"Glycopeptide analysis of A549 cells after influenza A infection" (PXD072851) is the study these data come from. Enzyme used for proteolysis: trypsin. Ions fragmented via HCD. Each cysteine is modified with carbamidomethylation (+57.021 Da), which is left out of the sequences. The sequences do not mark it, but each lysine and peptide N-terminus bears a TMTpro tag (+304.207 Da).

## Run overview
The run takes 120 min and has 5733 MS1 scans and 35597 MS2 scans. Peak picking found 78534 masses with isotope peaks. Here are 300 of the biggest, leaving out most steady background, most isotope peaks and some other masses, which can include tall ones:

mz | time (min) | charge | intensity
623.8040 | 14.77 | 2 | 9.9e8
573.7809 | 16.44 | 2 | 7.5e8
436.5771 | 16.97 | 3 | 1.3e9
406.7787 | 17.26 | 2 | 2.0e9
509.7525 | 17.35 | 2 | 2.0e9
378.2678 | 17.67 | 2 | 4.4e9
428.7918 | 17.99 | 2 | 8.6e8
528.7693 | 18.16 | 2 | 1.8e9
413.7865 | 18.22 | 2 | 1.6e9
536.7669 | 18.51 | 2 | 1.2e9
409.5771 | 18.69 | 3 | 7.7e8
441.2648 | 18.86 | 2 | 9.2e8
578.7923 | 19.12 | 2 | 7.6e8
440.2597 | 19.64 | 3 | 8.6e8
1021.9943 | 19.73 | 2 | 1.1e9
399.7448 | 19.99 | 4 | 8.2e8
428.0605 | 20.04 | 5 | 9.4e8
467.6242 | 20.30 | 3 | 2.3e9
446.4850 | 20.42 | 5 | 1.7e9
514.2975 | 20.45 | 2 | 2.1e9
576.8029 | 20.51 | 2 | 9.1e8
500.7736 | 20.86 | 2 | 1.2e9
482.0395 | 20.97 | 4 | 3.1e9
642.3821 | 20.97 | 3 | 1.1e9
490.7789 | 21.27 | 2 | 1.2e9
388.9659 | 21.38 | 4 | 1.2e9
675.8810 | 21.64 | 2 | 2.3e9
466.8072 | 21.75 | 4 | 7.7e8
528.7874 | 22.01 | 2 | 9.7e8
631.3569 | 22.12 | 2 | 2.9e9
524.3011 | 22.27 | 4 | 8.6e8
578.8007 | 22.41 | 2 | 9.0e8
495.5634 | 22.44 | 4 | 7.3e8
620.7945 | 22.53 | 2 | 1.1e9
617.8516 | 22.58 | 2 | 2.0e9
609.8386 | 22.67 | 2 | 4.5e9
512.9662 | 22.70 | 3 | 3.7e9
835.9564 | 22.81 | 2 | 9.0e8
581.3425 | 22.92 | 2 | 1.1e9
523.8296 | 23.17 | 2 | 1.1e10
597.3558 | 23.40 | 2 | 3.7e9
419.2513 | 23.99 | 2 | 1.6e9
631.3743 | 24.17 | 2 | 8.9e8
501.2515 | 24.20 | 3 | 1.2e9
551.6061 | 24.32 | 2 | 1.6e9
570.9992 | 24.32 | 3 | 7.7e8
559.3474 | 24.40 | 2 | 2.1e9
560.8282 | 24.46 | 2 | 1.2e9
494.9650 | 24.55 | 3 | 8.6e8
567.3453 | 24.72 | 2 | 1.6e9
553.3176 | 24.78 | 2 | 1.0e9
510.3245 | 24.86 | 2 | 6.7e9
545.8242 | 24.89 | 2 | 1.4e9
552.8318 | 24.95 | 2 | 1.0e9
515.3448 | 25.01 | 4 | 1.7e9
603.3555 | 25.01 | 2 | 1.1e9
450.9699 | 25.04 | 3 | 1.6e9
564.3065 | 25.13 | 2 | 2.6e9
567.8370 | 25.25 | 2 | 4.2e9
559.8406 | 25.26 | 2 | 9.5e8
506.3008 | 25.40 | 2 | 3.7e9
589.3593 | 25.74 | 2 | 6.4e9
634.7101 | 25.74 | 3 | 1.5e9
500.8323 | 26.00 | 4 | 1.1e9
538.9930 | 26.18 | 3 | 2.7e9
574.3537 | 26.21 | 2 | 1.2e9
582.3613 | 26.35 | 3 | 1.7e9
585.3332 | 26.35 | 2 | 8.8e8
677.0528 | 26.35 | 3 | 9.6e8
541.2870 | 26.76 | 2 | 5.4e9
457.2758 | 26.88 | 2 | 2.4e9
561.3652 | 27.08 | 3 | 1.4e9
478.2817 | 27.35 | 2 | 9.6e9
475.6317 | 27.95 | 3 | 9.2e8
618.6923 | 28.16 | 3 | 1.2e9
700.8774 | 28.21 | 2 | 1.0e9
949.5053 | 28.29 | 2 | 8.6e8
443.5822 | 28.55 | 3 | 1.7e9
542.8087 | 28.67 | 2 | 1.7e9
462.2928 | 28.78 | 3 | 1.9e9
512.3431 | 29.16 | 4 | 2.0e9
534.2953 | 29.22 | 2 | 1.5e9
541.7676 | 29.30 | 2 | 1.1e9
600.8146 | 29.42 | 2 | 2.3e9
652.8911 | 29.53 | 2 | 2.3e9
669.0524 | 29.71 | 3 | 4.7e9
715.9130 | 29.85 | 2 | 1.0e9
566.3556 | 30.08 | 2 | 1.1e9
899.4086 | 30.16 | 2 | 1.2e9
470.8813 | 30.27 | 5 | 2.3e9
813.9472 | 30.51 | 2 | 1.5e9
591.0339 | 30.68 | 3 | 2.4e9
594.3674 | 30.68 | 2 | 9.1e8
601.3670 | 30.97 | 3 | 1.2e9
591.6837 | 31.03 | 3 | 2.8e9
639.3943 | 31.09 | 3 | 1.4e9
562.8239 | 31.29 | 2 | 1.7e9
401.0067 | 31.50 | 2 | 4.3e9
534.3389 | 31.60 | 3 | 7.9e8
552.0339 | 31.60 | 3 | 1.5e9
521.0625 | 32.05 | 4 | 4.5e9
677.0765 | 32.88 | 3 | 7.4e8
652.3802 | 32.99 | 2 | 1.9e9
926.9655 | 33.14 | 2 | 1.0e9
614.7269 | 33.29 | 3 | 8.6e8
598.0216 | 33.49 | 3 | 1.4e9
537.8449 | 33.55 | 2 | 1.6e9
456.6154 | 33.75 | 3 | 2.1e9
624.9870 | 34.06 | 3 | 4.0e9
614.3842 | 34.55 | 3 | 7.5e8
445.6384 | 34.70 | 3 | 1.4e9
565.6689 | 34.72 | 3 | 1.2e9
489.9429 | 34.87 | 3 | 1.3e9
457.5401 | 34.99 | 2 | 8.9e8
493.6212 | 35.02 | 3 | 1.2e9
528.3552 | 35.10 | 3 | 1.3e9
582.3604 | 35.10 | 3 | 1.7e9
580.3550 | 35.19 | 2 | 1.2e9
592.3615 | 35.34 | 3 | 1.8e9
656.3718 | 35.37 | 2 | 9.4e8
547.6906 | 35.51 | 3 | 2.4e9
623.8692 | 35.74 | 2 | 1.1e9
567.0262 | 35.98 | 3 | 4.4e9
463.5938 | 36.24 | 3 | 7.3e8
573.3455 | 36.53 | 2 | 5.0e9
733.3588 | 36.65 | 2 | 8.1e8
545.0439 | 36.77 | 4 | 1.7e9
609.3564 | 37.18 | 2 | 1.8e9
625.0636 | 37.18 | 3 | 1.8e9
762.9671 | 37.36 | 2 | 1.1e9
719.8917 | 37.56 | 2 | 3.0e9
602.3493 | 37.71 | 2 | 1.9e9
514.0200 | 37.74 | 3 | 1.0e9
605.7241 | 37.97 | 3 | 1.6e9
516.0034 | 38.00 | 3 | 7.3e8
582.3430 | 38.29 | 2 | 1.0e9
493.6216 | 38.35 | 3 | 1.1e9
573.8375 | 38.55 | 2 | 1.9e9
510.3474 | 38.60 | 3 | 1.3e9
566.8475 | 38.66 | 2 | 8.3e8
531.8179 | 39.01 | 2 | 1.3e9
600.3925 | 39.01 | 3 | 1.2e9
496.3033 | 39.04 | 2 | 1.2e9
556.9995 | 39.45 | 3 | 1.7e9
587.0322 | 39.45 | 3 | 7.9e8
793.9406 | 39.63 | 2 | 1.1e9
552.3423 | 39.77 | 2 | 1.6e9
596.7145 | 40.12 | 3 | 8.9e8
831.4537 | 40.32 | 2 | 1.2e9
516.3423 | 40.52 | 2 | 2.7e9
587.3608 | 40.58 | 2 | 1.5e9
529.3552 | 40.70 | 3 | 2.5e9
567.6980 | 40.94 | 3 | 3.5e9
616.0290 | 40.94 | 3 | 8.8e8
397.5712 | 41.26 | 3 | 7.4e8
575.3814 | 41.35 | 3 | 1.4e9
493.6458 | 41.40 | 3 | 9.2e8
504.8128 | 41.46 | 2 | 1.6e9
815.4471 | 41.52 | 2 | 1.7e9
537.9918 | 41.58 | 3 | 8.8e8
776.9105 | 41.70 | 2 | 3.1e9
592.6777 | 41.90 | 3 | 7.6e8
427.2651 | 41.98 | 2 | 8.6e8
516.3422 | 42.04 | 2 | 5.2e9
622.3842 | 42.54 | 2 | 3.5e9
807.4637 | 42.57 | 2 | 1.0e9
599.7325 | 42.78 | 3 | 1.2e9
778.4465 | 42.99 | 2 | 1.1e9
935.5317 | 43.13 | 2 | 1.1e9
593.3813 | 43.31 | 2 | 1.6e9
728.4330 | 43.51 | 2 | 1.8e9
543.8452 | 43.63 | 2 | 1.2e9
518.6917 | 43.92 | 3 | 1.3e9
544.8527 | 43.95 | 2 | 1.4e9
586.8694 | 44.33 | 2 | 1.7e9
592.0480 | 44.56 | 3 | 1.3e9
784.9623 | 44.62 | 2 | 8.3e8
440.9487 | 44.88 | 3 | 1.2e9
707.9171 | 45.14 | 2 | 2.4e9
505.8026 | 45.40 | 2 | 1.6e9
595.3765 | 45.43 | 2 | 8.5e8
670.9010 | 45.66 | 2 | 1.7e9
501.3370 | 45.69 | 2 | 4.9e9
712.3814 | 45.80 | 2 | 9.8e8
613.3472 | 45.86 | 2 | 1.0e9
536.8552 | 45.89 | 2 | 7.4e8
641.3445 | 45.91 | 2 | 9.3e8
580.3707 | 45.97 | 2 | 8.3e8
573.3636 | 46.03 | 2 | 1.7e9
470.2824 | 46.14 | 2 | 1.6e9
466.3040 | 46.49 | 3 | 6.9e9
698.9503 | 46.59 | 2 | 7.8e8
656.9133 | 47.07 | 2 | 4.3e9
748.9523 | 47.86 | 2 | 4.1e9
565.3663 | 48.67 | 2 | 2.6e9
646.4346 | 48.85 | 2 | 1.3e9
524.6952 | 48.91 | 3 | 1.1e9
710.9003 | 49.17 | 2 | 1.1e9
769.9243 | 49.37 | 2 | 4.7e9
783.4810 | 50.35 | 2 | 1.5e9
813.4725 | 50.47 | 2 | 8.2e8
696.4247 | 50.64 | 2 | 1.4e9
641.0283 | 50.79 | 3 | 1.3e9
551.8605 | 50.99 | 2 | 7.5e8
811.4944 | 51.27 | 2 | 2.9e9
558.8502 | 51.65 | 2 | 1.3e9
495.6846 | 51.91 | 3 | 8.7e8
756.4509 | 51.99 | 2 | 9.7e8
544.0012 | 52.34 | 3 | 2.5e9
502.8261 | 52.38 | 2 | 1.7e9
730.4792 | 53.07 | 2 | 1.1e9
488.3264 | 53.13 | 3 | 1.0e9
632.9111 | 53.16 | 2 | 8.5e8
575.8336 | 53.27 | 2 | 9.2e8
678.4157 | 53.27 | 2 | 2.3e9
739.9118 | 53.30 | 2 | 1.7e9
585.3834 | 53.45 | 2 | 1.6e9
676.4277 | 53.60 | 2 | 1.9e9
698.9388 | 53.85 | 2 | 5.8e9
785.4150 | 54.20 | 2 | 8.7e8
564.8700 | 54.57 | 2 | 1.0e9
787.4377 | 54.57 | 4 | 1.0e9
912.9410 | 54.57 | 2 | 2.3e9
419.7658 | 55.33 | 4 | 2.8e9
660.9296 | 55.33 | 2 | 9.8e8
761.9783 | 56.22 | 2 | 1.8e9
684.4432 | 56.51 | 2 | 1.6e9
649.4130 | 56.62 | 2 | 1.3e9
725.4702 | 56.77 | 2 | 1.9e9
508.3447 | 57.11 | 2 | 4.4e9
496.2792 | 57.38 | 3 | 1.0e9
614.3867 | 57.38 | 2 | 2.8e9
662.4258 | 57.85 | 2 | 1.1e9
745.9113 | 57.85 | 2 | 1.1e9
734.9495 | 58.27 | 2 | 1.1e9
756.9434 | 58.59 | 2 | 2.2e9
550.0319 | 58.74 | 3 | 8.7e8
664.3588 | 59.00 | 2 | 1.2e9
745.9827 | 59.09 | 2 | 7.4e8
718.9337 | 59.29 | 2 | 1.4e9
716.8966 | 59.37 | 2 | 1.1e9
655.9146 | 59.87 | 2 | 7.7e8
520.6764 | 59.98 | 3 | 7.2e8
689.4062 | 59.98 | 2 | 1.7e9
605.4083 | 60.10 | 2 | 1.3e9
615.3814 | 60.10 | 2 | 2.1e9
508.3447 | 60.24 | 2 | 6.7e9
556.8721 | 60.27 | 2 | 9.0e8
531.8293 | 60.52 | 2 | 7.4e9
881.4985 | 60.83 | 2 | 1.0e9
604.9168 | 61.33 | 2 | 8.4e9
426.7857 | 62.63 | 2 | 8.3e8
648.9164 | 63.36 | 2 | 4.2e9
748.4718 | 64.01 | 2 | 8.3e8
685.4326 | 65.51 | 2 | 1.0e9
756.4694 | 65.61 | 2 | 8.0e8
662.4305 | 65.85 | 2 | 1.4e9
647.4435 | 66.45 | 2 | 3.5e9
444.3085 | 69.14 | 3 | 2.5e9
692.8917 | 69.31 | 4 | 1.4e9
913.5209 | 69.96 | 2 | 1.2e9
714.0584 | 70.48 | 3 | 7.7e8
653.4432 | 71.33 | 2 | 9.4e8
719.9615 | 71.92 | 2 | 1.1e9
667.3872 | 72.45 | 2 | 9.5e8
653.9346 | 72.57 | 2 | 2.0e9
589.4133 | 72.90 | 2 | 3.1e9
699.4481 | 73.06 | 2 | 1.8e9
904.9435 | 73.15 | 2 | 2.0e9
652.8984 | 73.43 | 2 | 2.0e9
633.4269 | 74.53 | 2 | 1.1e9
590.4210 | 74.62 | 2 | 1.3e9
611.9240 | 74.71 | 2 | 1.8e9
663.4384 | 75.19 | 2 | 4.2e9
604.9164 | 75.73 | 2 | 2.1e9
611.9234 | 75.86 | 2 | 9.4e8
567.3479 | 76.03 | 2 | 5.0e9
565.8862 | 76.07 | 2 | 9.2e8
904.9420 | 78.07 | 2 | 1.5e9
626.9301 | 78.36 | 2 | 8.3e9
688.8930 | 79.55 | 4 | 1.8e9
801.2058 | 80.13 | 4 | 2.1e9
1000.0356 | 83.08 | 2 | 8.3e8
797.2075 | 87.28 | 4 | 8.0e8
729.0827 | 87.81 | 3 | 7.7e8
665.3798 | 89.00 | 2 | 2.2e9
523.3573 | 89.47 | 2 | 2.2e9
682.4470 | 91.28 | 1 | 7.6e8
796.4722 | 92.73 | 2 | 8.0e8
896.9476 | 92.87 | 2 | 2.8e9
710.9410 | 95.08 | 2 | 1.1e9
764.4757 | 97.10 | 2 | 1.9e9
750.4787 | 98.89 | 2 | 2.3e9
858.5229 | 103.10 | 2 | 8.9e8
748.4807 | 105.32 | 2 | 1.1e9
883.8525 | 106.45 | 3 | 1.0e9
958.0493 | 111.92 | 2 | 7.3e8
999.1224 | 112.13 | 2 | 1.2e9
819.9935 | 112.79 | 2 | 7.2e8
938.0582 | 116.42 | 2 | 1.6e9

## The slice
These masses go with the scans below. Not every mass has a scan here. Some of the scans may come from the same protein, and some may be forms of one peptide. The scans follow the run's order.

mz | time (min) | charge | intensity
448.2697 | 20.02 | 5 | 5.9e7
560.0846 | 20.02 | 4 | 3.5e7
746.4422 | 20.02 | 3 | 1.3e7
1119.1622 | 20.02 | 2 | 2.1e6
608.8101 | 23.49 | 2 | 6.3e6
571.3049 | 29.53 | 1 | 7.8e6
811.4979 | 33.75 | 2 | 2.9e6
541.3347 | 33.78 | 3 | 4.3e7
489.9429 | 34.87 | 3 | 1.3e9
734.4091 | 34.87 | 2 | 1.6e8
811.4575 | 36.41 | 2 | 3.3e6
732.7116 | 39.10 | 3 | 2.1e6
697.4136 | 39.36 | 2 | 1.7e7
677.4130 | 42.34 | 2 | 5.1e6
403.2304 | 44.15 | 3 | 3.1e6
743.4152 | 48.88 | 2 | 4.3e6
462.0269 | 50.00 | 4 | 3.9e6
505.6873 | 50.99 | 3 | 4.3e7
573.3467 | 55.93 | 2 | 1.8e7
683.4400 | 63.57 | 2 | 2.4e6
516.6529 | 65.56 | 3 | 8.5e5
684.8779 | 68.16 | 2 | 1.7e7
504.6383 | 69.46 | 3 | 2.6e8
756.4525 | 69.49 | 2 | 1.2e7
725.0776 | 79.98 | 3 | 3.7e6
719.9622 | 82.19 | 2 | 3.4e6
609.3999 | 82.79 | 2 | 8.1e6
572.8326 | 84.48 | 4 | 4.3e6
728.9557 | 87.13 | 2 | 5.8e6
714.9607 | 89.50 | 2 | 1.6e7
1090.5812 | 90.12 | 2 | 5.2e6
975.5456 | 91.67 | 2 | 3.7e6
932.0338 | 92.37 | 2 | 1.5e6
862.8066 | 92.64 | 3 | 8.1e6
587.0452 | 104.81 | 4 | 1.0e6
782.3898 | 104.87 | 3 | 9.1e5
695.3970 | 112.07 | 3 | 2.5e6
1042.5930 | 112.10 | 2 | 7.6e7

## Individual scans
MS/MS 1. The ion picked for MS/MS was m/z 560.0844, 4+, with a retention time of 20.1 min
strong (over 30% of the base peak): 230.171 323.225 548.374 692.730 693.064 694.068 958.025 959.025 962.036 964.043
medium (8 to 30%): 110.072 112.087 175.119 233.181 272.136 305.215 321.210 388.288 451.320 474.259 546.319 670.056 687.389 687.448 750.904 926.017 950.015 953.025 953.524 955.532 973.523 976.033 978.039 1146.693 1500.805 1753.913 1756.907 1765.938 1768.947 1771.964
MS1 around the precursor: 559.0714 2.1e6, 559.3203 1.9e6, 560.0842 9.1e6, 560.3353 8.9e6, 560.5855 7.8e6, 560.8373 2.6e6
What each peak is: y_1 +K 451.320; y_2 +P 548.374; y_7 1146.693; y_10 +CGH 1500.805; y_10++ 750.904; b_4++ 546.319; b_7+++ +TNN 474.259; y_3-NH3 687.448; imm H 110.072; imm R-NH3 112.087; cleaved tag 305.215
Top hit: KCGHTNNLRPK (prob. 0.99)
From: Ubiquitin-ribosomal protein eL40 fusion protein (UBA52, P62987)

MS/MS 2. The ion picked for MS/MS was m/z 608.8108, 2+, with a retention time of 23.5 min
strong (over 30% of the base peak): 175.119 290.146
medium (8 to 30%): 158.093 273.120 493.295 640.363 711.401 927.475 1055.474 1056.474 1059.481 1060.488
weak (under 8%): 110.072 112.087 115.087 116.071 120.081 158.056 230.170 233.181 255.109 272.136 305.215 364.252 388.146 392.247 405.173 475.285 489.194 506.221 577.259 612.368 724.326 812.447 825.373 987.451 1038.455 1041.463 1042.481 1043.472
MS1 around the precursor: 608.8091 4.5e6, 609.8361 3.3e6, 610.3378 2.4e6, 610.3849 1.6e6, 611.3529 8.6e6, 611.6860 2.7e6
What each peak is: y_1 +R 175.119; y_2 +D 290.146; y_3 +D 405.173; y_4 +T 506.221; y_5 +A 577.259; y_6 +F 724.326; y_7 +T 825.373; b_1 +S 392.247; b_2 +T 493.295; b_3 +F 640.363; b_4 +A 711.401; b_5 +T 812.447; b_6 +D 927.475; y_1-NH3 158.093; y_2-H2O 272.136; y_2-NH3 273.120; y_3-NH3 388.146; y_4-NH3 489.194; b_2-H2O 475.285; a_1 364.252; a_3 612.368; imm R-NH3 112.087; imm F 120.081; cleaved tag 305.215
Top hit: STFATDDR (prob. 0.99)
From: Enoyl-CoA hydratase, mitochondrial (ECHS1, P30084)

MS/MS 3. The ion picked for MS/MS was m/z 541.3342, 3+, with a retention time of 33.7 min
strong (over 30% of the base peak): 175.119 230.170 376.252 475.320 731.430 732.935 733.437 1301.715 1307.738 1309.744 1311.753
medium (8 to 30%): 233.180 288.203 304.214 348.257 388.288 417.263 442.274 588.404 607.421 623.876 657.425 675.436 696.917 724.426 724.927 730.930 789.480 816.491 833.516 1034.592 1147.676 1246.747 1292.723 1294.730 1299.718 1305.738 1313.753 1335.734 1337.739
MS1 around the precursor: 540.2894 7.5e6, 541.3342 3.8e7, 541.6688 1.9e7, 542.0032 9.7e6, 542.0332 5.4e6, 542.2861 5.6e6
What each peak is: y_1 +R 175.119; y_2 +K 607.421; y_2++ 304.214; y_4 +PE 833.516; y_4++ 417.263; y_6 +SN 1034.592; y_7 +L 1147.676; y_8 +V 1246.747; y_8++ 623.876; b_1 +A 376.252; b_2 +V 475.320; b_3 +L 588.404; b_4 +S 675.436; b_5 +N 789.480; y_4-NH3 816.491; b_4-H2O 657.425; a_1 348.257
Top hit: AVLSNPEKR (prob. 0.99)
From: DnaJ homolog subfamily B member 14 (DNAJB14, Q8TBM8) (or a close relative)

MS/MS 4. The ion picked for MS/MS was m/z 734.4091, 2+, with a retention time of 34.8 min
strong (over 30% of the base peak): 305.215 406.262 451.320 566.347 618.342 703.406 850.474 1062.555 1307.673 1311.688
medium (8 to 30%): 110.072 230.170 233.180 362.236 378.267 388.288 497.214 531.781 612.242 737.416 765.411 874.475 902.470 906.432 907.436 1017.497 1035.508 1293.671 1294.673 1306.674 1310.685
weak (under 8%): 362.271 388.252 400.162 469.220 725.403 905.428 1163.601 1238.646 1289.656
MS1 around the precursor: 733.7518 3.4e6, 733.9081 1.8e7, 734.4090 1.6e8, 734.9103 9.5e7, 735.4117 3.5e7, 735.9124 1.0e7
What each peak is: y_1 +K 451.320; y_2 +D 566.347; y_3 +H 703.406; y_4 +F 850.474; y_6 +PD 1062.555; y_6++ 531.781; b_1 +T 406.262; b_3 +PD 618.342; b_4 +F 765.411; b_5 +H 902.470; b_6 +D 1017.497; a_1 378.267; a_4 737.416; a_5 874.475; parent-H2O++ 725.403; int. DFH 400.162; int. PDFH 497.214; int. PDFHD 612.242; imm H 110.072; cleaved tag 305.215
Top hit: TPDFHDK (prob. 0.99)
From: Cytochrome c oxidase subunit 7B, mitochondrial (COX7B, P24311)

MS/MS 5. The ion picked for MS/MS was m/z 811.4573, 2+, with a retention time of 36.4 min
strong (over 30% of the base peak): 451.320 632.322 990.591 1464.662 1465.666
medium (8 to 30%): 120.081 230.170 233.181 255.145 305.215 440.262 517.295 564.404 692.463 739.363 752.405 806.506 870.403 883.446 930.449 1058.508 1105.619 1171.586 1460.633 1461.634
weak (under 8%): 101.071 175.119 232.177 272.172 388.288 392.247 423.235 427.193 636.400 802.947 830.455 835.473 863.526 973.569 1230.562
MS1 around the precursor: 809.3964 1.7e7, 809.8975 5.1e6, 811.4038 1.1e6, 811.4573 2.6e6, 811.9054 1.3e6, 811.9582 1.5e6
What each peak is: y_1 +K 451.320; y_2 +I 564.404; y_3 +Q 692.463; y_4 +N 806.506; y_6 +PS 990.591; y_7 +D 1105.619; b_2 +PD 517.295; b_3 +D 632.322; b_6 +PSN 930.449; b_7 +Q 1058.508; b_8 +I 1171.586; y_6-NH3 973.569; parent-NH3++ 802.947; int. PSNQ 427.193; imm Q 101.071; cleaved tag 305.215
Top hit: PDDPSNQIK (prob. 0.99)
From: Vigilin (HDLBP, Q00341)

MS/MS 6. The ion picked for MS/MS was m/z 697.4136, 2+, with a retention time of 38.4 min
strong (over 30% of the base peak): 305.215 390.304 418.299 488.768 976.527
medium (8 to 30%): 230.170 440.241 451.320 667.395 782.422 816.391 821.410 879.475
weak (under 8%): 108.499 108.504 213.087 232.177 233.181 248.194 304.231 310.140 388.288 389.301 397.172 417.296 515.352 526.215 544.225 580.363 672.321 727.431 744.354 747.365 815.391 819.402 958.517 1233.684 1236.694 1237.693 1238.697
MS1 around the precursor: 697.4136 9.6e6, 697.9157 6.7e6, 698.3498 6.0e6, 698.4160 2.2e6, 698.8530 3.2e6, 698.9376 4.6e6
What each peak is: y_1 +K 451.320; y_2 +E 580.363; y_3 +S 667.395; y_4 +D 782.422; y_5 +P 879.475; y_5++ 440.241; y_6 +P 976.527; y_6++ 488.768; b_1 +I 418.299; b_2 +P 515.352; b_4 +PD 727.431; y_6-H2O 958.517; a_1 390.304; int. PD 213.087; int. PPD 310.140; int. PPDS 397.172; int. PPDSE 526.215; cleaved tag 305.215
Top hit: IPPDSEK (prob. 0.99)
From: Vigilin (HDLBP, Q00341) (or a close relative)

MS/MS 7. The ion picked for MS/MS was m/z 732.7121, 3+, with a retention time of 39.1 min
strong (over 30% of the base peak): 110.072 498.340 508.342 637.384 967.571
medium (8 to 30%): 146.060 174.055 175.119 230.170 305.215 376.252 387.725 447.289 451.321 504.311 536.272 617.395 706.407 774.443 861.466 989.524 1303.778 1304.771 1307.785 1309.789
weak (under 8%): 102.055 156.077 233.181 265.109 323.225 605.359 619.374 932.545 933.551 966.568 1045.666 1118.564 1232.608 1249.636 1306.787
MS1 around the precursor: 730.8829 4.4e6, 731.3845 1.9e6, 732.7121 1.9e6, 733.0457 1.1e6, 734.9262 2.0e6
What each peak is: y_1 +K 451.321; y_2 +G 508.342; y_3 +E 637.384; y_4 +H 774.443; y_4++ 387.725; b_1 +A 376.252; b_2 +A 447.289; b_3 +G 504.311; b_4 +I 617.395; b_6 +DE 861.466; b_7 +Q 989.524; b_8 +E 1118.564; b_9 +N 1232.608; y_3-H2O 619.374; imm E 102.055; imm H 110.072; cleaved tag 305.215
Top hit: AAGIDEQENW[Trp->Kynurenin]HEGK (prob. 0.90)
From: Cytosol aminopeptidase (LAP3, P28838)

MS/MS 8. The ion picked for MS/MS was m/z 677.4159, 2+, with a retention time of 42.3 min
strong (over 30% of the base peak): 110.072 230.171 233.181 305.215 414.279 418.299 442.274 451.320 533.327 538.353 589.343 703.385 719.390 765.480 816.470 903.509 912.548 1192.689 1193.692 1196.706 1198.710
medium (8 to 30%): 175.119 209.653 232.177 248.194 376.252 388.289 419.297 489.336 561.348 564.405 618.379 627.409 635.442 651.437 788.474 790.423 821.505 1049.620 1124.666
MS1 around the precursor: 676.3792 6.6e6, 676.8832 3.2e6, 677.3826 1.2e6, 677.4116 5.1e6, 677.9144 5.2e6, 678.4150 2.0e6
What each peak is: y_1 +K 451.320; y_2 +I 564.405; y_3 +A 635.442; b_1 +A 376.252; b_2 +L 489.336; b_4 +DD 719.390; b_5 +A 790.423; b_6 +I 903.509; cleaved tag 305.215
Top hit: ALDDAIK (prob. 0.95)
From: Tetratricopeptide repeat protein 28 (TTC28, Q96AY4)

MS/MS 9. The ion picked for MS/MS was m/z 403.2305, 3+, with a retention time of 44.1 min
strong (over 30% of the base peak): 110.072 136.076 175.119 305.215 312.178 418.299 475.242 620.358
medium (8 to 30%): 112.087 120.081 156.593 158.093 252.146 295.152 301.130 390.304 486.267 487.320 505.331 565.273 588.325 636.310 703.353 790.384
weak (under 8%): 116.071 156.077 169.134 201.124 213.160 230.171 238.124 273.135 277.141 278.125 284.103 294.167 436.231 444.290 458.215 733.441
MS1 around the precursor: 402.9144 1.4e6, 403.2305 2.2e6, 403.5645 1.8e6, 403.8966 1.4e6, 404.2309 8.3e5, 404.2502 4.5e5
What each peak is: y_1 +R 175.119; y_2 +H 312.178; y_2++ 156.593; y_3 +Y 475.242; y_3++ 238.124; y_4 +L 588.325; y_5 +D 703.353; y_6 +S 790.384; b_1 +L 418.299; b_2 +S 505.331; b_3 +D 620.358; b_4 +L 733.441; y_1-NH3 158.093; y_2-H2O 294.167; y_2-NH3 295.152; y_3-NH3 458.215; b_2-H2O 487.320; a_1 390.304; int. YH-CO 273.135; int. YH 301.130; imm H 110.072; imm R-NH3 112.087; imm Y 136.076; cleaved tag 305.215
Top hit: LSDLYHR (prob. 0.99)
From: Vacuolar fusion protein MON1 homolog B (MON1B, Q7L1V2)

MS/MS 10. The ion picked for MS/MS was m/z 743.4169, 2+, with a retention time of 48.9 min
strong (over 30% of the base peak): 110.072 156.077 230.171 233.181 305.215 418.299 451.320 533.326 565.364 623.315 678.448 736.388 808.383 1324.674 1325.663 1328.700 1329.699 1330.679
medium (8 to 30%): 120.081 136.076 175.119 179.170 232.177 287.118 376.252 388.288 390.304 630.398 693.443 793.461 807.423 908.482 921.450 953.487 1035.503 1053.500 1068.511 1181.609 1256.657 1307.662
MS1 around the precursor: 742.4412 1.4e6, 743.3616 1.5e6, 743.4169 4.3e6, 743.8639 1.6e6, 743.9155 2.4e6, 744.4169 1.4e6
What each peak is: y_1 +K 451.320; y_2 +N 565.364; y_3 +I 678.448; b_1 +L 418.299; b_2 +D 533.326; b_4 +CD 808.383; b_6 +IN 1035.503; a_1 390.304; cleaved tag 305.215
Top hit: LDCDINK (prob. 0.99)
From: Peroxisomal ATPase PEX1 (PEX1, O43933)

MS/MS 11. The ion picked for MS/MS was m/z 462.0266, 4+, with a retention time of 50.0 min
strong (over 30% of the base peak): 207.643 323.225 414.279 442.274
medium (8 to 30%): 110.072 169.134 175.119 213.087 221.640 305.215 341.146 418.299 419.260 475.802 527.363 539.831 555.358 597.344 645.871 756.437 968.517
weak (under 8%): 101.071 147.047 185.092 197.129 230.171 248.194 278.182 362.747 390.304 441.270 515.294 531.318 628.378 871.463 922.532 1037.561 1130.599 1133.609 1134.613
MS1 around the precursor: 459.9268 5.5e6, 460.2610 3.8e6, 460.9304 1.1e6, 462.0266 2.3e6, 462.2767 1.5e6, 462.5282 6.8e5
What each peak is: none
Top hit: unknown

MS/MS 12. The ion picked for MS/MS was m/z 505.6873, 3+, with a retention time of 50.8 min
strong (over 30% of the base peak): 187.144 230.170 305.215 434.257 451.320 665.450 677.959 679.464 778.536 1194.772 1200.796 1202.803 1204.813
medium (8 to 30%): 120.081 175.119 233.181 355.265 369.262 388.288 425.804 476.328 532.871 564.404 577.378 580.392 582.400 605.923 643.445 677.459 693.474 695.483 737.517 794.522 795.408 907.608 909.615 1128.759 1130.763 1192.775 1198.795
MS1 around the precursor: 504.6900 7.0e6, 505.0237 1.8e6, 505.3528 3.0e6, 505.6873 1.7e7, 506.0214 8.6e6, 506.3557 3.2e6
What each peak is: none
Top hit: not identified

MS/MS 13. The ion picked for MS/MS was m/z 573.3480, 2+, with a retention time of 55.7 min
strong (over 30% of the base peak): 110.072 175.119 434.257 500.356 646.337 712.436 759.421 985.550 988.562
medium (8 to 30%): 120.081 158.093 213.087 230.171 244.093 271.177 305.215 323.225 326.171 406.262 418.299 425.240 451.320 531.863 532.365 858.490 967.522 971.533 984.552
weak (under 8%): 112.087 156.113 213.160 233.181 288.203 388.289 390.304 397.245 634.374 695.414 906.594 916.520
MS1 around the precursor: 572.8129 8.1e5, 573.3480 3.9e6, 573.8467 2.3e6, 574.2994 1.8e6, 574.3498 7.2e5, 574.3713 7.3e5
What each peak is: y_1 +R 175.119; y_2 +L 288.203; y_4 +LV 500.356; y_6 +PD 712.436; b_1 +Q[Deamidated] 434.257; b_3 +PD 646.337; b_4 +L 759.421; b_5 +V 858.490; y_1-NH3 158.093; y_2-NH3 271.177; y_6-NH3 695.414; a_1 406.262; int. PD 213.087; int. LV 213.160; int. PDL 326.171; int. PDLV 425.240; imm R-NH3 112.087; cleaved tag 305.215
Top hit: Q[Deamidated]PDLVLR (prob. 0.99)
From: Gem-associated protein 4 (GEMIN4, P57678)

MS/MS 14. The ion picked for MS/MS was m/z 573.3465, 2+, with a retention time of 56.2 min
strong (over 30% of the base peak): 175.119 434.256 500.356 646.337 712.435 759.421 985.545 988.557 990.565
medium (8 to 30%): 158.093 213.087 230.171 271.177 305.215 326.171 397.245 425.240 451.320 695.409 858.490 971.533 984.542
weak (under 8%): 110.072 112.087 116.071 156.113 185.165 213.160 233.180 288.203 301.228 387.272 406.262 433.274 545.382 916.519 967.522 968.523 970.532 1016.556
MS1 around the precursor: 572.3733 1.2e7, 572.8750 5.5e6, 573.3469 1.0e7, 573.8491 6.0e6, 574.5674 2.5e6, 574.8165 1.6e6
Same precursor as scan 13. The peaks in common include that scan's b_1, b_3, b_4, b_5, y_1, y_2, y_4 and y_6.
What each peak is: y_1 +R 175.119; y_2 +L 288.203; y_3 +V 387.272; y_4 +L 500.356; y_6 +PD 712.435; b_1 +Q[Deamidated] 434.256; b_3 +PD 646.337; b_4 +L 759.421; b_5 +V 858.490; y_1-NH3 158.093; y_2-NH3 271.177; y_6-NH3 695.409; a_1 406.262; int. LV-CO 185.165; int. PD 213.087; int. LV 213.160; int. PDL 326.171; int. PDLV 425.240; imm R-NH3 112.087; cleaved tag 305.215
Top hit: Q[Deamidated]PDLVLR (prob. 0.99)
From: Gem-associated protein 4 (GEMIN4, P57678)

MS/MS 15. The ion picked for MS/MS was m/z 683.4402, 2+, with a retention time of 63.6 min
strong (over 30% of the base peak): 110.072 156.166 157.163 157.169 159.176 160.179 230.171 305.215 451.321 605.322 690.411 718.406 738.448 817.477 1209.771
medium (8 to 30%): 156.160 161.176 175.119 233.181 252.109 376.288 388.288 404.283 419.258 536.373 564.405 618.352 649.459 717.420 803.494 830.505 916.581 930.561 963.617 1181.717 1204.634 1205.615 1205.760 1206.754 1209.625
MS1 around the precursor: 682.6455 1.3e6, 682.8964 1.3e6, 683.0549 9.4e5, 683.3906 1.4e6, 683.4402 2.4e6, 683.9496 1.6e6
What each peak is: y_1 +K 451.321; y_3 +VV 649.459; b_1 +N 419.258; b_4 +ALN 717.420; cleaved tag 305.215
Top hit: NALNVVK (prob. 0.50) or GAGAGVVVK (prob. 0.10)
Another precursor seems to contribute: VSAQILK, charge 2, m/z 683.95; its peaks: y_2 564.405; b_4 690.411; b_5 803.494; b_6 916.581; y_6 963.617

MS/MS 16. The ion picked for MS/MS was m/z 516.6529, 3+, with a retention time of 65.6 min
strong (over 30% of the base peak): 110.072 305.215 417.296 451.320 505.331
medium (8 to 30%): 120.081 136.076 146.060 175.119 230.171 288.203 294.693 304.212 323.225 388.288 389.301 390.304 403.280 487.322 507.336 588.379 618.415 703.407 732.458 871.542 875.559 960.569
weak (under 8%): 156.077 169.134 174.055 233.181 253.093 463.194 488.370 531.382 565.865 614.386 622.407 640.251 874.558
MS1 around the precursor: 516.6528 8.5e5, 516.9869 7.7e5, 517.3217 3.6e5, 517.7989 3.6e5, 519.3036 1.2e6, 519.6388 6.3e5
What each peak is: y_1 +K 451.320; y_2 +H 588.379; y_2++ 294.693; y_3 +D 703.407; b_2 +LS 505.331; b_3 +L 618.415; b_4 +N 732.458; b_6 +LD 960.569; b_2-H2O 487.322; a_1 390.304; int. DH 253.093; imm H 110.072; cleaved tag 305.215
Top hit: LSLNLDHK (prob. 0.99)
From: Multifunctional procollagen lysine hydroxylase and glycosyltransferase LH3 (PLOD3, O60568)

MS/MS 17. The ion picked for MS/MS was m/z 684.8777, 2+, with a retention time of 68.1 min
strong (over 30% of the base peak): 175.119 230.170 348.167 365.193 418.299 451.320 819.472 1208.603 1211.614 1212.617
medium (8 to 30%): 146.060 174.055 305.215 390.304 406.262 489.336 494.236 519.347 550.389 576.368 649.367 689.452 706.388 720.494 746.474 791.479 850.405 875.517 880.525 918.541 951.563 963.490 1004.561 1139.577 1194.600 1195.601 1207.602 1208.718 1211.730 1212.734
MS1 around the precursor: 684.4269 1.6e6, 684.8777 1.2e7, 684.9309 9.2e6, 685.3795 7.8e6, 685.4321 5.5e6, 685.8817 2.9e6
What each peak is: y_1 +R 175.119; y_2 +W[Trp->Kynurenin] 365.193; y_3 +E 494.236; y_7 850.405; y_8 +L 963.490; b_1 +T 406.262; b_2 +L 519.347; b_3 +G 576.368; b_4 +L 689.452; b_5 +G 746.474; b_6 +E 875.517; b_7 +E 1004.561; y_2-NH3 348.167; cleaved tag 305.215
Top hit: TLGLGEEW[Trp->Kynurenin]R (prob. 0.90)
From: Multifunctional procollagen lysine hydroxylase and glycosyltransferase LH3 (PLOD3, O60568)

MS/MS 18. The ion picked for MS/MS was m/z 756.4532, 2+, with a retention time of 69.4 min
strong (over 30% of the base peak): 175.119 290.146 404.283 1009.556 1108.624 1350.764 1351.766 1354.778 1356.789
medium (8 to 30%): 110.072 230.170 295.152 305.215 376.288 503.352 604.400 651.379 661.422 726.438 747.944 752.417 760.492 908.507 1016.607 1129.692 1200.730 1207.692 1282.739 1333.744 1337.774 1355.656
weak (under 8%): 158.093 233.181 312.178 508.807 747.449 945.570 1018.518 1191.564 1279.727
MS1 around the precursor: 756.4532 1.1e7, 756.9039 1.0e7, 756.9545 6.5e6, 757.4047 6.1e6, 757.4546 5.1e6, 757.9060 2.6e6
What each peak is: y_1 +R 175.119; y_2 +H 312.178; y_7 752.417; y_9 +GV 908.507; y_10 +T 1009.556; y_11 +V 1108.624; b_1 +V 404.283; b_2 +V 503.352; b_3 +T 604.400; b_4 +G 661.422; b_5 +V 760.492; b_7 +AN 945.570; b_8 +A 1016.607; b_9 +L 1129.692; b_10 +A 1200.730; y_1-NH3 158.093; y_2-NH3 295.152; a_1 376.288; parent-H2O++ 747.449; parent-NH3++ 747.944; imm H 110.072; cleaved tag 305.215
Top hit: VVTGVANALAHR (prob. 0.99)
From: Hemoglobin fetal subunit beta (P02081, Bos taurus) (or a close relative), a common contaminant

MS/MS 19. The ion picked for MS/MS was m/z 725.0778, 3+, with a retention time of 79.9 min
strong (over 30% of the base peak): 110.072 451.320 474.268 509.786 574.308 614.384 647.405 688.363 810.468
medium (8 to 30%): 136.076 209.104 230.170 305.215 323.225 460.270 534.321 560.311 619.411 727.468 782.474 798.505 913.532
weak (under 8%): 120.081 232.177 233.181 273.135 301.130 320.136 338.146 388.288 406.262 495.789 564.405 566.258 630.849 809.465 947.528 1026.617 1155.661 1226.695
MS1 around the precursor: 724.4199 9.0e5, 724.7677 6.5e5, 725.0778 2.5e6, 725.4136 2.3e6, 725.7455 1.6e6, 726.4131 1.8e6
What each peak is: y_1 +K 451.320; y_2 +Y 614.384; y_3 +L 727.468; y_4 +A 798.505; y_5 +D 913.532; y_6 +I 1026.617; y_7 +E 1155.661; y_8 +A 1226.695; b_1 +T 406.262; b_2 +Q 534.321; b_3 +L 647.405; b_4 +Y 810.468; b_5 +H 947.528; b_5++ 474.268; b_6++ +A 509.786; b_7++ +E 574.308; b_8++ +I 630.849; b_9++ +D 688.363; a_3 619.411; a_4 782.474; int. HA 209.104; int. YH-CO 273.135; int. YH 301.130; int. HAE-H2O 320.136; int. HAE 338.146; imm H 110.072; imm Y 136.076; cleaved tag 305.215
Top hit: TQLYHAEIDALYK (prob. 0.99)
From: Tetratricopeptide repeat protein 13 (TTC13, Q8NBP0)

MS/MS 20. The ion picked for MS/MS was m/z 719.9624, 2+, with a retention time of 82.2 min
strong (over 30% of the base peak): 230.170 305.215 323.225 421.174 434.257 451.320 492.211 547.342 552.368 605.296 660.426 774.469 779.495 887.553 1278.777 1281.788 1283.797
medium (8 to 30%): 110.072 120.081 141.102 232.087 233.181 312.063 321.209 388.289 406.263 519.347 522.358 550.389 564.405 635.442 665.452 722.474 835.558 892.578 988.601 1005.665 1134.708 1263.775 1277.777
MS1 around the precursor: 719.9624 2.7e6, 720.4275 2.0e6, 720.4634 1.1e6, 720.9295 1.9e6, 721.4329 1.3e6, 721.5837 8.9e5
What each peak is: y_1 +K 451.320; y_2 +T 552.368; y_3 +L 665.452; y_4 +N 779.495; y_5 +L 892.578; y_6 +L 1005.665; b_1 +E 434.257; b_2 +L 547.342; b_3 +L 660.426; b_4 +N 774.469; b_5 +L 887.553; b_6 +T 988.601; a_1 406.263; a_2 519.347; cleaved tag 305.215
Top hit: ELLNLTK (prob. 0.99)
From: WD repeat, SAM and U-box domain-containing protein 1 (WDSUB1, Q8N9V3)

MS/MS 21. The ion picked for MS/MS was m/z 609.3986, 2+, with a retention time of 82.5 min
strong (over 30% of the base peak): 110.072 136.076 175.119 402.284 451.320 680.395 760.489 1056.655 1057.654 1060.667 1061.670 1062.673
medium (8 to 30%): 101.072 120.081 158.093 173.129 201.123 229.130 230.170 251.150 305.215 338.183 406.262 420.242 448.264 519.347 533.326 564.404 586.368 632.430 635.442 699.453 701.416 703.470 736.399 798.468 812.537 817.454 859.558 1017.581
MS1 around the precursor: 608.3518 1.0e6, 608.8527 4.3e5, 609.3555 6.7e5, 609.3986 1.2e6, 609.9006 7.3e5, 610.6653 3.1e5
What each peak is: y_1 +R 175.119; y_6 586.368; y_7 +L 699.453; y_8 +L 812.537; b_1 +T 406.262; b_2 +L 519.347; b_3 +L 632.430; b_4 +A 703.470; b_5 +G 760.489; b_6 +V 859.558; y_1-NH3 158.093; y_2-NH3 229.130; cleaved tag 305.215
Top hit: TLLAGVIAR (prob. 0.99)
From: Peroxisomal ATPase PEX1 (PEX1, O43933)

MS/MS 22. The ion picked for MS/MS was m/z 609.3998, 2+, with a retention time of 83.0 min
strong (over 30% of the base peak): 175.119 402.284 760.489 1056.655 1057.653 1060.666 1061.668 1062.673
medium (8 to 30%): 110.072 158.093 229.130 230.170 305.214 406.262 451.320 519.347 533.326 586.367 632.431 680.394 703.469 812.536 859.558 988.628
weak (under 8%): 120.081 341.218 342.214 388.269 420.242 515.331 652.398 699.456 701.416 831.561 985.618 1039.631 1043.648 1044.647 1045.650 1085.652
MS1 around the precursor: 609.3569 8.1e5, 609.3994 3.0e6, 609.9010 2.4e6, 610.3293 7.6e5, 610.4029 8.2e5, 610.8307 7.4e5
Same precursor as scan 21. The peaks in common include that scan's b_3, b_4, b_5, b_6, y_1, y_6, y_7 and y_8.
What each peak is: y_1 +R 175.119; y_5 515.331; y_6 +A 586.367; y_7 +L 699.456; y_8 +L 812.536; b_1 +T 406.262; b_2 +L 519.347; b_3 +L 632.431; b_4 +A 703.469; b_5 +G 760.489; b_6 +V 859.558; y_1-NH3 158.093; y_2-NH3 229.130; y_3-NH3 342.214; a_6 831.561; int. LAGV 341.218; cleaved tag 305.214
Top hit: TLLAGVIAR (prob. 0.99)
From: Peroxisomal ATPase PEX1 (PEX1, O43933)

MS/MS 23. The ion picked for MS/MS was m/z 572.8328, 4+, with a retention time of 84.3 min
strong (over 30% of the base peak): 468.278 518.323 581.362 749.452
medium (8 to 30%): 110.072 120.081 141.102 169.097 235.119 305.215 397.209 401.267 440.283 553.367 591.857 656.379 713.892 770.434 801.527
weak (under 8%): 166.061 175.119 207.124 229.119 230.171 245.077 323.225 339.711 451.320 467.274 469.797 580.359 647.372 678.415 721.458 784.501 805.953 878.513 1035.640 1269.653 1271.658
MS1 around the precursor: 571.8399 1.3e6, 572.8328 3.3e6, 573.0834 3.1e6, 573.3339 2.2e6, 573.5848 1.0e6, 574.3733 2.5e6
What each peak is: y_1 +R 175.119; y_4 +PPK 801.527; y_4++ 401.267; y_5++ +H 469.797; y_6 +P 1035.640; y_6++ 518.323; y_7++ +F 591.857; y_8++ +E 656.379; y_9++ +D 713.892; y_10++ +L 770.434; y_11++ +A 805.953; b_1 +Y 468.278; b_2 +L 581.362; b_3 +P 678.415; b_4 +A 749.452; y_4-NH3 784.501; y_8-H2O++ 647.372; a_1 440.283; a_2 553.367; a_4 721.458; int. PA-CO 141.102; int. PA 169.097; int. PH-CO 207.124; int. LD 229.119; int. PH 235.119; int. DE 245.077; int. PALD 397.209; imm H 110.072; imm F 120.081; cleaved tag 305.215
Top hit: YLPALDEFPHPPKR (prob. 0.99)
From: Gem-associated protein 4 (GEMIN4, P57678)

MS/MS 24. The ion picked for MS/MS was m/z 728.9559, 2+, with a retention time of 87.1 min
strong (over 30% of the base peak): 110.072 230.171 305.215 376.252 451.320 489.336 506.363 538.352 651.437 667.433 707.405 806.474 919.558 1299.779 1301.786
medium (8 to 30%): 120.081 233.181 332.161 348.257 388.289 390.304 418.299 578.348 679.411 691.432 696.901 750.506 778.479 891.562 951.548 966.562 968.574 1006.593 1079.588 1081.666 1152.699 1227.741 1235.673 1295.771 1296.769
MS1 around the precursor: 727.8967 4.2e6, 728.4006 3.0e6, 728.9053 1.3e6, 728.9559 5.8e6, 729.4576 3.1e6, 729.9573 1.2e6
What each peak is: y_1 +K 451.320; y_2 +S 538.352; y_3 +I 651.437; y_4 +V 750.506; y_5 +W[Dioxidation] 968.574; y_6 +L 1081.666; b_1 +A 376.252; b_2 +L 489.336; b_3 +W[Dioxidation] 707.405; b_4 +V 806.474; b_5 +I 919.558; b_6 +S 1006.593; y_5-NH3 951.548; a_1 348.257; a_3 679.411; a_4 778.479; a_5 891.562; int. LW[Dioxidation] 332.161; cleaved tag 305.215
Top hit: ALW[Dioxidation]VISK (prob. 0.90)
From: Telomere-associated protein RIF1 (RIF1, Q5UIP0)

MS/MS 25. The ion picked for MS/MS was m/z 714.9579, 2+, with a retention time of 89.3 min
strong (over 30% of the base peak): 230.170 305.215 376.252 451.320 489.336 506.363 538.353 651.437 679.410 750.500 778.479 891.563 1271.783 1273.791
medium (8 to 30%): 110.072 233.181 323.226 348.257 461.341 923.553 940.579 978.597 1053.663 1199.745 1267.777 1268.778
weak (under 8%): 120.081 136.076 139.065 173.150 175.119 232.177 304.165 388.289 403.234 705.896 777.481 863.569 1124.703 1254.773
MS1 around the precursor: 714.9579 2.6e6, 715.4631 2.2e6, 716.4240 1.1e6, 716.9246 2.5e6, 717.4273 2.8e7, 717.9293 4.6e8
Against scan 24, the neutral mass is about 28.00 Da lighter. Shared peaks include that scan's b_1, b_2, y_1, y_2, y_3 and y_4. Moved by the same mass: scan 24's b_3 to 679.410, b_4 to 778.479, b_5 to 891.563, b_6 to 978.597, y_5 to 940.579.
What each peak is: y_1 +K 451.320; y_2 +S 538.353; y_3 +I 651.437; y_4 +V 750.500; y_5 +W[Trp->Kynurenin] 940.579; y_6 +L 1053.663; b_1 +A 376.252; b_2 +L 489.336; b_3 +W[Trp->Kynurenin] 679.410; b_4 +V 778.479; b_5 +I 891.563; b_6 +S 978.597; y_5-NH3 923.553; a_1 348.257; a_2 461.341; a_5 863.569; int. LW[Trp->Kynurenin] 304.165; int. LW[Trp->Kynurenin]V 403.234; cleaved tag 305.215
Top hit: ALW[Trp->Kynurenin]VISK (prob. 0.90)
From: Telomere-associated protein RIF1 (RIF1, Q5UIP0)

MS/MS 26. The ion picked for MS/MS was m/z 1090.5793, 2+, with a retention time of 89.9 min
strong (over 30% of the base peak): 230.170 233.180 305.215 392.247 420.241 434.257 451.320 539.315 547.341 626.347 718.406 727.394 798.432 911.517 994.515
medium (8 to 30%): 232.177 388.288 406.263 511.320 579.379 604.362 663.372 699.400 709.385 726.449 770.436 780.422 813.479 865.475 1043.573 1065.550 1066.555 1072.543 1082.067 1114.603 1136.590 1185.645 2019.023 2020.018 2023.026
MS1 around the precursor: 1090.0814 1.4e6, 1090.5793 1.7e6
What each peak is: y_1 +K 451.320; y_2 +Q 579.379; y_3 +F 726.449; y_4 +S 813.479; y_6 +TE 1043.573; y_7 +A 1114.603; y_8 +A 1185.645; b_1 +E 434.257; b_2 +L 547.341; b_3 +G 604.362; b_4 +N 718.406; b_5 +F 865.475; b_6 +E 994.515; b_7 +A 1065.550; b_8 +A 1136.590; a_1 406.263; cleaved tag 305.215; b_7 13C 1066.555
Top hit: ELGNFEAATESFQK isolated at M+1 (prob. 0.99)
From: Tetratricopeptide repeat protein 13 (TTC13, Q8NBP0)

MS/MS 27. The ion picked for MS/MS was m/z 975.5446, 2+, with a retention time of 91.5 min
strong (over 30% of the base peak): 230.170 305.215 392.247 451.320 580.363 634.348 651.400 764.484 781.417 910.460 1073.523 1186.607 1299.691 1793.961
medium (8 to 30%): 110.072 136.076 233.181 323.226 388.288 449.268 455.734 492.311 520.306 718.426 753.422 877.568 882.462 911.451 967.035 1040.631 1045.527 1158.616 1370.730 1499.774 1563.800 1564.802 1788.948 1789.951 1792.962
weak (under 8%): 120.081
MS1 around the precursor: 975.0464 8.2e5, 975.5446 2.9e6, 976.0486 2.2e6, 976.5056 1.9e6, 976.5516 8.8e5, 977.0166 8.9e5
What each peak is: y_1 +K 451.320; y_2 +E 580.363; y_3 +A 651.400; y_4 +I 764.484; y_5 +I 877.568; y_6 +Y 1040.631; b_1 +S 392.247; b_2 +G 449.268; b_3 +A 520.306; b_4 +N 634.348; b_5 +F 781.417; b_6 +E 910.460; b_7 +Y 1073.523; b_8 +I 1186.607; b_9 +I 1299.691; b_10 +A 1370.730; b_11 +E 1499.774; a_3 492.311; a_5 753.422; a_6 882.462; a_7 1045.527; a_8 1158.616; parent-NH3++ 967.035; imm F 120.081; imm Y 136.076; cleaved tag 305.215
Top hit: SGANFEYIIAEK (prob. 0.99)
From: Enoyl-CoA hydratase, mitochondrial (ECHS1, P30084)

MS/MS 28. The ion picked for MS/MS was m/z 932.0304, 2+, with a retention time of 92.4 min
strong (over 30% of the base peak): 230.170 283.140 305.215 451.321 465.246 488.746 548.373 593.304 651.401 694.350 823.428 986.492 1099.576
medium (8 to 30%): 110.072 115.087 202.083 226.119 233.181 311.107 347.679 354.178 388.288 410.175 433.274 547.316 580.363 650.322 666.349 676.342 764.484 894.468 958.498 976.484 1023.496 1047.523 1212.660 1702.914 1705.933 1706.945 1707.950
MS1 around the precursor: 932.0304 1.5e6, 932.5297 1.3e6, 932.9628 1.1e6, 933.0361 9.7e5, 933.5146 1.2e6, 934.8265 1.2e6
Compared with scan 27, the neutral mass is about 87.03 Da lighter. Recurring here: scan 27's y_1, y_2, y_3 and y_4. Moved by the same mass: that scan's b_3 to 433.274 (b_2 here), b_4 to 547.316 (b_3 here), b_6 to 823.428 (b_5 here), b_7 to 986.492 (b_6 here), b_8 to 1099.576 (b_7 here).
What each peak is: y_1 +K 451.321; y_2 +E 580.363; y_3 +A 651.401; y_4 +I 764.484; b_2 +GA 433.274; b_3 +N 547.316; b_5 +FE 823.428; b_6 +Y 986.492; b_7 +I 1099.576; b_8 +I 1212.660; a_6 958.498; cleaved tag 305.215
Top hit: GANFEYIIAEK (prob. 0.99)
From: Enoyl-CoA hydratase, mitochondrial (ECHS1, P30084)

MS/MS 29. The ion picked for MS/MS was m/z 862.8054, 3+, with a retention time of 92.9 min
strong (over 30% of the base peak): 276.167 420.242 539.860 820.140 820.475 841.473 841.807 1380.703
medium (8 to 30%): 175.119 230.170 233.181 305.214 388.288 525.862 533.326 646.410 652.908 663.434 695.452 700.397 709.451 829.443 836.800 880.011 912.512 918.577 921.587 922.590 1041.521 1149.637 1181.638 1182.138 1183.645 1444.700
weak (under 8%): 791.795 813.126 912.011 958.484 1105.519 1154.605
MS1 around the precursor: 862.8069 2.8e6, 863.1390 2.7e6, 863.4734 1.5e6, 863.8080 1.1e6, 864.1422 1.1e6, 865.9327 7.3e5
What each peak is: y_1 +R 175.119; y_2 +T 276.167; b_1 +D 420.242; b_2 +I 533.326; b_3 +L 646.410; b_4++ +K 539.860; b_6++ +PE 652.908; b_7++ +I 709.451; b_10++ +M[Oxidation]EE 912.011; y_6-CH4SO 700.397; y_7-CH4SO 829.443; y_8-CH4SO 958.484; y_9-CH4SO 1105.519; y_12-CH4SO 1444.700; parent-CH4SO+++ 841.473; cleaved tag 305.214; parent-CH4SO+++ 13C 841.807; b_10++ 13C 912.512
Top hit: DILKPEIM[Oxidation]EEIVM[Oxidation]ETR (prob. 0.99)
From: Exosome complex component RRP4 (EXOSC2, Q13868)

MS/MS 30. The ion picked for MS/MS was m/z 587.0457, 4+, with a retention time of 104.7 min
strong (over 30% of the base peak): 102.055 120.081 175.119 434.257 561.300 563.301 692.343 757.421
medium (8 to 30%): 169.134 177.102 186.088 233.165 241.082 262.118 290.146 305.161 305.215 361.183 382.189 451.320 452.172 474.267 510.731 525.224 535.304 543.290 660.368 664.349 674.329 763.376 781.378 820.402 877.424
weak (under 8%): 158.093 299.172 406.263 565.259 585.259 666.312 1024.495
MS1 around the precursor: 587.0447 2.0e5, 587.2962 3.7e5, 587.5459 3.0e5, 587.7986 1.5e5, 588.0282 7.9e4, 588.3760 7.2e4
What each peak is: y_1 +R 175.119; y_2 +D 290.146; y_3 +A 361.183; y_4 +L 474.267; y_5 +S 561.300; y_6 +V 660.368; y_7 +P 757.421; b_1 +E 434.257; b_2 +E 563.301; b_3 +E 692.343; b_4 +A 763.376; b_5 +G 820.402; b_6 +G 877.424; b_7 +F 1024.495; y_1-NH3 158.093; y_5-H2O 543.290; b_3-H2O 674.329; a_1 406.263; a_2 535.304; a_3 664.349; int. AN 186.088; int. GGF 262.118; int. IAN 299.172; int. ANLE[Cation:Al] 452.172; imm E 102.055; imm F 120.081; cleaved tag 305.215
Top hit: EEEAGGFIANLEPVSLADR and an aluminium ion in place of three protons (+23.958 Da), position not fixed by the fragments (prob. 0.90)
From: Exosome complex component RRP4 (EXOSC2, Q13868)

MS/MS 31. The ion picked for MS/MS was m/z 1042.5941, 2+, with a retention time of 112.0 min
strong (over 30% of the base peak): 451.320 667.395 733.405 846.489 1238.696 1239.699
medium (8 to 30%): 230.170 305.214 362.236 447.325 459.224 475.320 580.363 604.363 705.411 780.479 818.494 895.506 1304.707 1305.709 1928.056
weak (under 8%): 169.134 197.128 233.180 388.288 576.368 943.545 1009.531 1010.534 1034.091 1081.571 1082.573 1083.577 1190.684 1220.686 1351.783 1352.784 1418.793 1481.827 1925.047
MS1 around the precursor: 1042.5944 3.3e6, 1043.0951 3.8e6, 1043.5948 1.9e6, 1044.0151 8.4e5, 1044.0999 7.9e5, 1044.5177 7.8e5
What each peak is: y_1 +K 451.320; y_2 +E 580.363; y_3 +S 667.395; y_4 +I 780.479; y_5 +D 895.506; y_8 +PVF 1238.696; y_9 +I 1351.783; b_1 +G 362.236; b_2 +L 475.320; b_3 +E 604.363; b_4 +E 733.405; b_5 +I 846.489; b_6 +P 943.545; b_9 +VFD 1304.707; y_8-H2O 1220.686; a_2 447.325; a_3 576.368; a_4 705.411; a_5 818.494; int. PV-CO 169.134; int. PV 197.128; int. PVFD 459.224; cleaved tag 305.214
Top hit: GLEEIPVFDISEK (prob. 0.99)
From: Telomere-associated protein RIF1 (RIF1, Q5UIP0)

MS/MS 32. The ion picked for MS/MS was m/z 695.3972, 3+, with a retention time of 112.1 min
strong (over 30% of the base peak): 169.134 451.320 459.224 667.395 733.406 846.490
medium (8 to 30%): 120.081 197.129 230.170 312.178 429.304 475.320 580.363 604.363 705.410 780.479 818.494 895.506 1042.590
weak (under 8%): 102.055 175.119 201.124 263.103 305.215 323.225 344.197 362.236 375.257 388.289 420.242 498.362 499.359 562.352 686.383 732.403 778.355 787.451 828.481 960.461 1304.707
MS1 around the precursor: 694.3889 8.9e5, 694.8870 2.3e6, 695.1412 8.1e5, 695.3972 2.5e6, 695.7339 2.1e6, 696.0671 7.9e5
The same neutral mass as scan 31, in a different charge state and at about the same time. The peaks in common include that scan's b_4, b_5, b_9, y_1, y_2, y_3, y_4 and y_5.
What each peak is: y_1 +K 451.320; y_2 +E 580.363; y_3 +S 667.395; y_4 +I 780.479; y_5 +D 895.506; b_1 +G 362.236; b_2 +L 475.320; b_3 +E 604.363; b_4 +E 733.406; b_5 +I 846.490; b_9 1304.707; y_2-H2O 562.352; y_10-NH3++ 732.403; b_5-H2O 828.481; a_4 705.410; a_5 818.494; parent++ 1042.590; int. PV-CO 169.134; int. PV 197.129; int. IS 201.124; int. FD 263.103; int. PVF 344.197; int. PVFD 459.224; imm E 102.055; imm F 120.081; cleaved tag 305.215
Top hit: GLEEIPVFDISEK (prob. 0.99)
From: Telomere-associated protein RIF1 (RIF1, Q5UIP0)

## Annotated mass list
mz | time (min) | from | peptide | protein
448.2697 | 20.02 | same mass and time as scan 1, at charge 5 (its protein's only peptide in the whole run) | KCGHTNNLRPK | UBA52 (rests on one peptide)
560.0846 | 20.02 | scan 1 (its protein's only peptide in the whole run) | KCGHTNNLRPK | UBA52 (rests on one peptide)
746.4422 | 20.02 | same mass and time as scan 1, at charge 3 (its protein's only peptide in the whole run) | KCGHTNNLRPK | UBA52 (rests on one peptide)
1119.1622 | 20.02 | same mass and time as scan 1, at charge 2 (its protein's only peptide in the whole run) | KCGHTNNLRPK | UBA52 (rests on one peptide)
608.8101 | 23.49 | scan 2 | STFATDDR | ECHS1
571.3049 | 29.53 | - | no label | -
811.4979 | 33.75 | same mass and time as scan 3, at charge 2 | AVLSNPEKR | DNAJB14 (or a close relative)
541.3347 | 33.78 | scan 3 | AVLSNPEKR | DNAJB14 (or a close relative)
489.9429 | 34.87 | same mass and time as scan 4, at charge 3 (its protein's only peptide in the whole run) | TPDFHDK | COX7B (rests on one peptide)
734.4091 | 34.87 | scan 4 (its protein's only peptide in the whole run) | TPDFHDK | COX7B (rests on one peptide)
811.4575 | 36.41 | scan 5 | PDDPSNQIK | HDLBP
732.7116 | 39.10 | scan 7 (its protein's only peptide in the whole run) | AAGIDEQENW[Trp->Kynurenin]HEGK | LAP3 (rests on one peptide)
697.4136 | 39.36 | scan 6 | IPPDSEK | HDLBP (or a close relative)
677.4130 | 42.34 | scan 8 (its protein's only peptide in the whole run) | ALDDAIK | TTC28 (rests on one peptide)
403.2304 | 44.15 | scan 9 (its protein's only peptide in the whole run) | LSDLYHR | MON1B (rests on one peptide)
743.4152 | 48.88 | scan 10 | LDCDINK | PEX1
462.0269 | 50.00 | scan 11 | no label | -
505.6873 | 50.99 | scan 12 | no label | -
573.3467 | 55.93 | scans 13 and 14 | Q[Deamidated]PDLVLR | GEMIN4
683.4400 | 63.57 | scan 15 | NALNVVK (uncertain) | -
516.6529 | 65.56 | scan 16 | LSLNLDHK | PLOD3
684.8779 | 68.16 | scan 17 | TLGLGEEW[Trp->Kynurenin]R | PLOD3
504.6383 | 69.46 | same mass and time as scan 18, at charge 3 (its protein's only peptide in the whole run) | VVTGVANALAHR | Hemoglobin fetal subunit beta (P02081) of Bos taurus (or a close relative), a contaminant (rests on one peptide)
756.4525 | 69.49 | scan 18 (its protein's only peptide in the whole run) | VVTGVANALAHR | Hemoglobin fetal subunit beta (P02081) of Bos taurus (or a close relative), a contaminant (rests on one peptide)
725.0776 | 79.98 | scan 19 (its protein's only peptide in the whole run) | TQLYHAEIDALYK | TTC13 (rests on one peptide)
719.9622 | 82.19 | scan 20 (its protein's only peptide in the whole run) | ELLNLTK | WDSUB1 (rests on one peptide)
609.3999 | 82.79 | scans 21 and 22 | TLLAGVIAR | PEX1
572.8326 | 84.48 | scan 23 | YLPALDEFPHPPKR | GEMIN4
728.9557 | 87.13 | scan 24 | ALW[Dioxidation]VISK | RIF1
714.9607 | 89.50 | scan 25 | ALW[Trp->Kynurenin]VISK | RIF1
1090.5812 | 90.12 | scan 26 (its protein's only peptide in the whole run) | ELGNFEAATESFQK isolated at M+1 | TTC13 (rests on one peptide)
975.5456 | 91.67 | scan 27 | SGANFEYIIAEK | ECHS1
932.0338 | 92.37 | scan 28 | GANFEYIIAEK | ECHS1
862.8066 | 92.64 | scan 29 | DILKPEIM[Oxidation]EEIVM[Oxidation]ETR | EXOSC2
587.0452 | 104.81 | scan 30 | EEEAGGFIANLEPVSLADR + an aluminium ion in place of three protons (+23.958 Da) (site open) | EXOSC2
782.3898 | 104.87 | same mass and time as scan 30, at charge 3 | EEEAGGFIANLEPVSLADR with an aluminium ion in place of three protons (+23.958 Da) (unlocalised) | EXOSC2
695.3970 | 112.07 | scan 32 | GLEEIPVFDISEK | RIF1
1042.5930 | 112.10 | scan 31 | GLEEIPVFDISEK | RIF1

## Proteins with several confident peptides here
- Scans 2, 27 and 28: 3 peptides of Enoyl-CoA hydratase, mitochondrial (ECHS1, P30084). These scans cover residues 29-40 and 265-272 of its 290 residues.
- Scans 5 and 6: 2 peptides of Vigilin (HDLBP, Q00341). These scans cover residues 189-197 and 471-477 of its 1268 residues. 1 of the peptides could also come from a close relative.
- Scans 10, 21 and 22: 2 peptides of Peroxisomal ATPase PEX1 (PEX1, O43933). These scans cover residues 757-763 and 888-896 of its 1283 residues.
- Scans 13, 14 and 23: 2 peptides of Gem-associated protein 4 (GEMIN4, P57678). These scans cover residues 189-202 and 450-456 of its 1058 residues.
- Scans 16 and 17: 2 peptides of Multifunctional procollagen lysine hydroxylase and glycosyltransferase LH3 (PLOD3, O60568). These scans cover residues 68-76 and 208-215 of its 738 residues.
- Scans 19 and 26: 2 peptides of Tetratricopeptide repeat protein 13 (TTC13, Q8NBP0). These scans cover residues 329-342 and 715-727 of its 860 residues.
- Scans 24, 25, 31 and 32: 2 peptides of Telomere-associated protein RIF1 (RIF1, Q5UIP0). These scans cover residues 119-125 and 2370-2382 of its 2472 residues.
- Scans 29 and 30: 2 peptides of Exosome complex component RRP4 (EXOSC2, Q13868). These scans cover residues 213-231 and 270-285 of its 293 residues.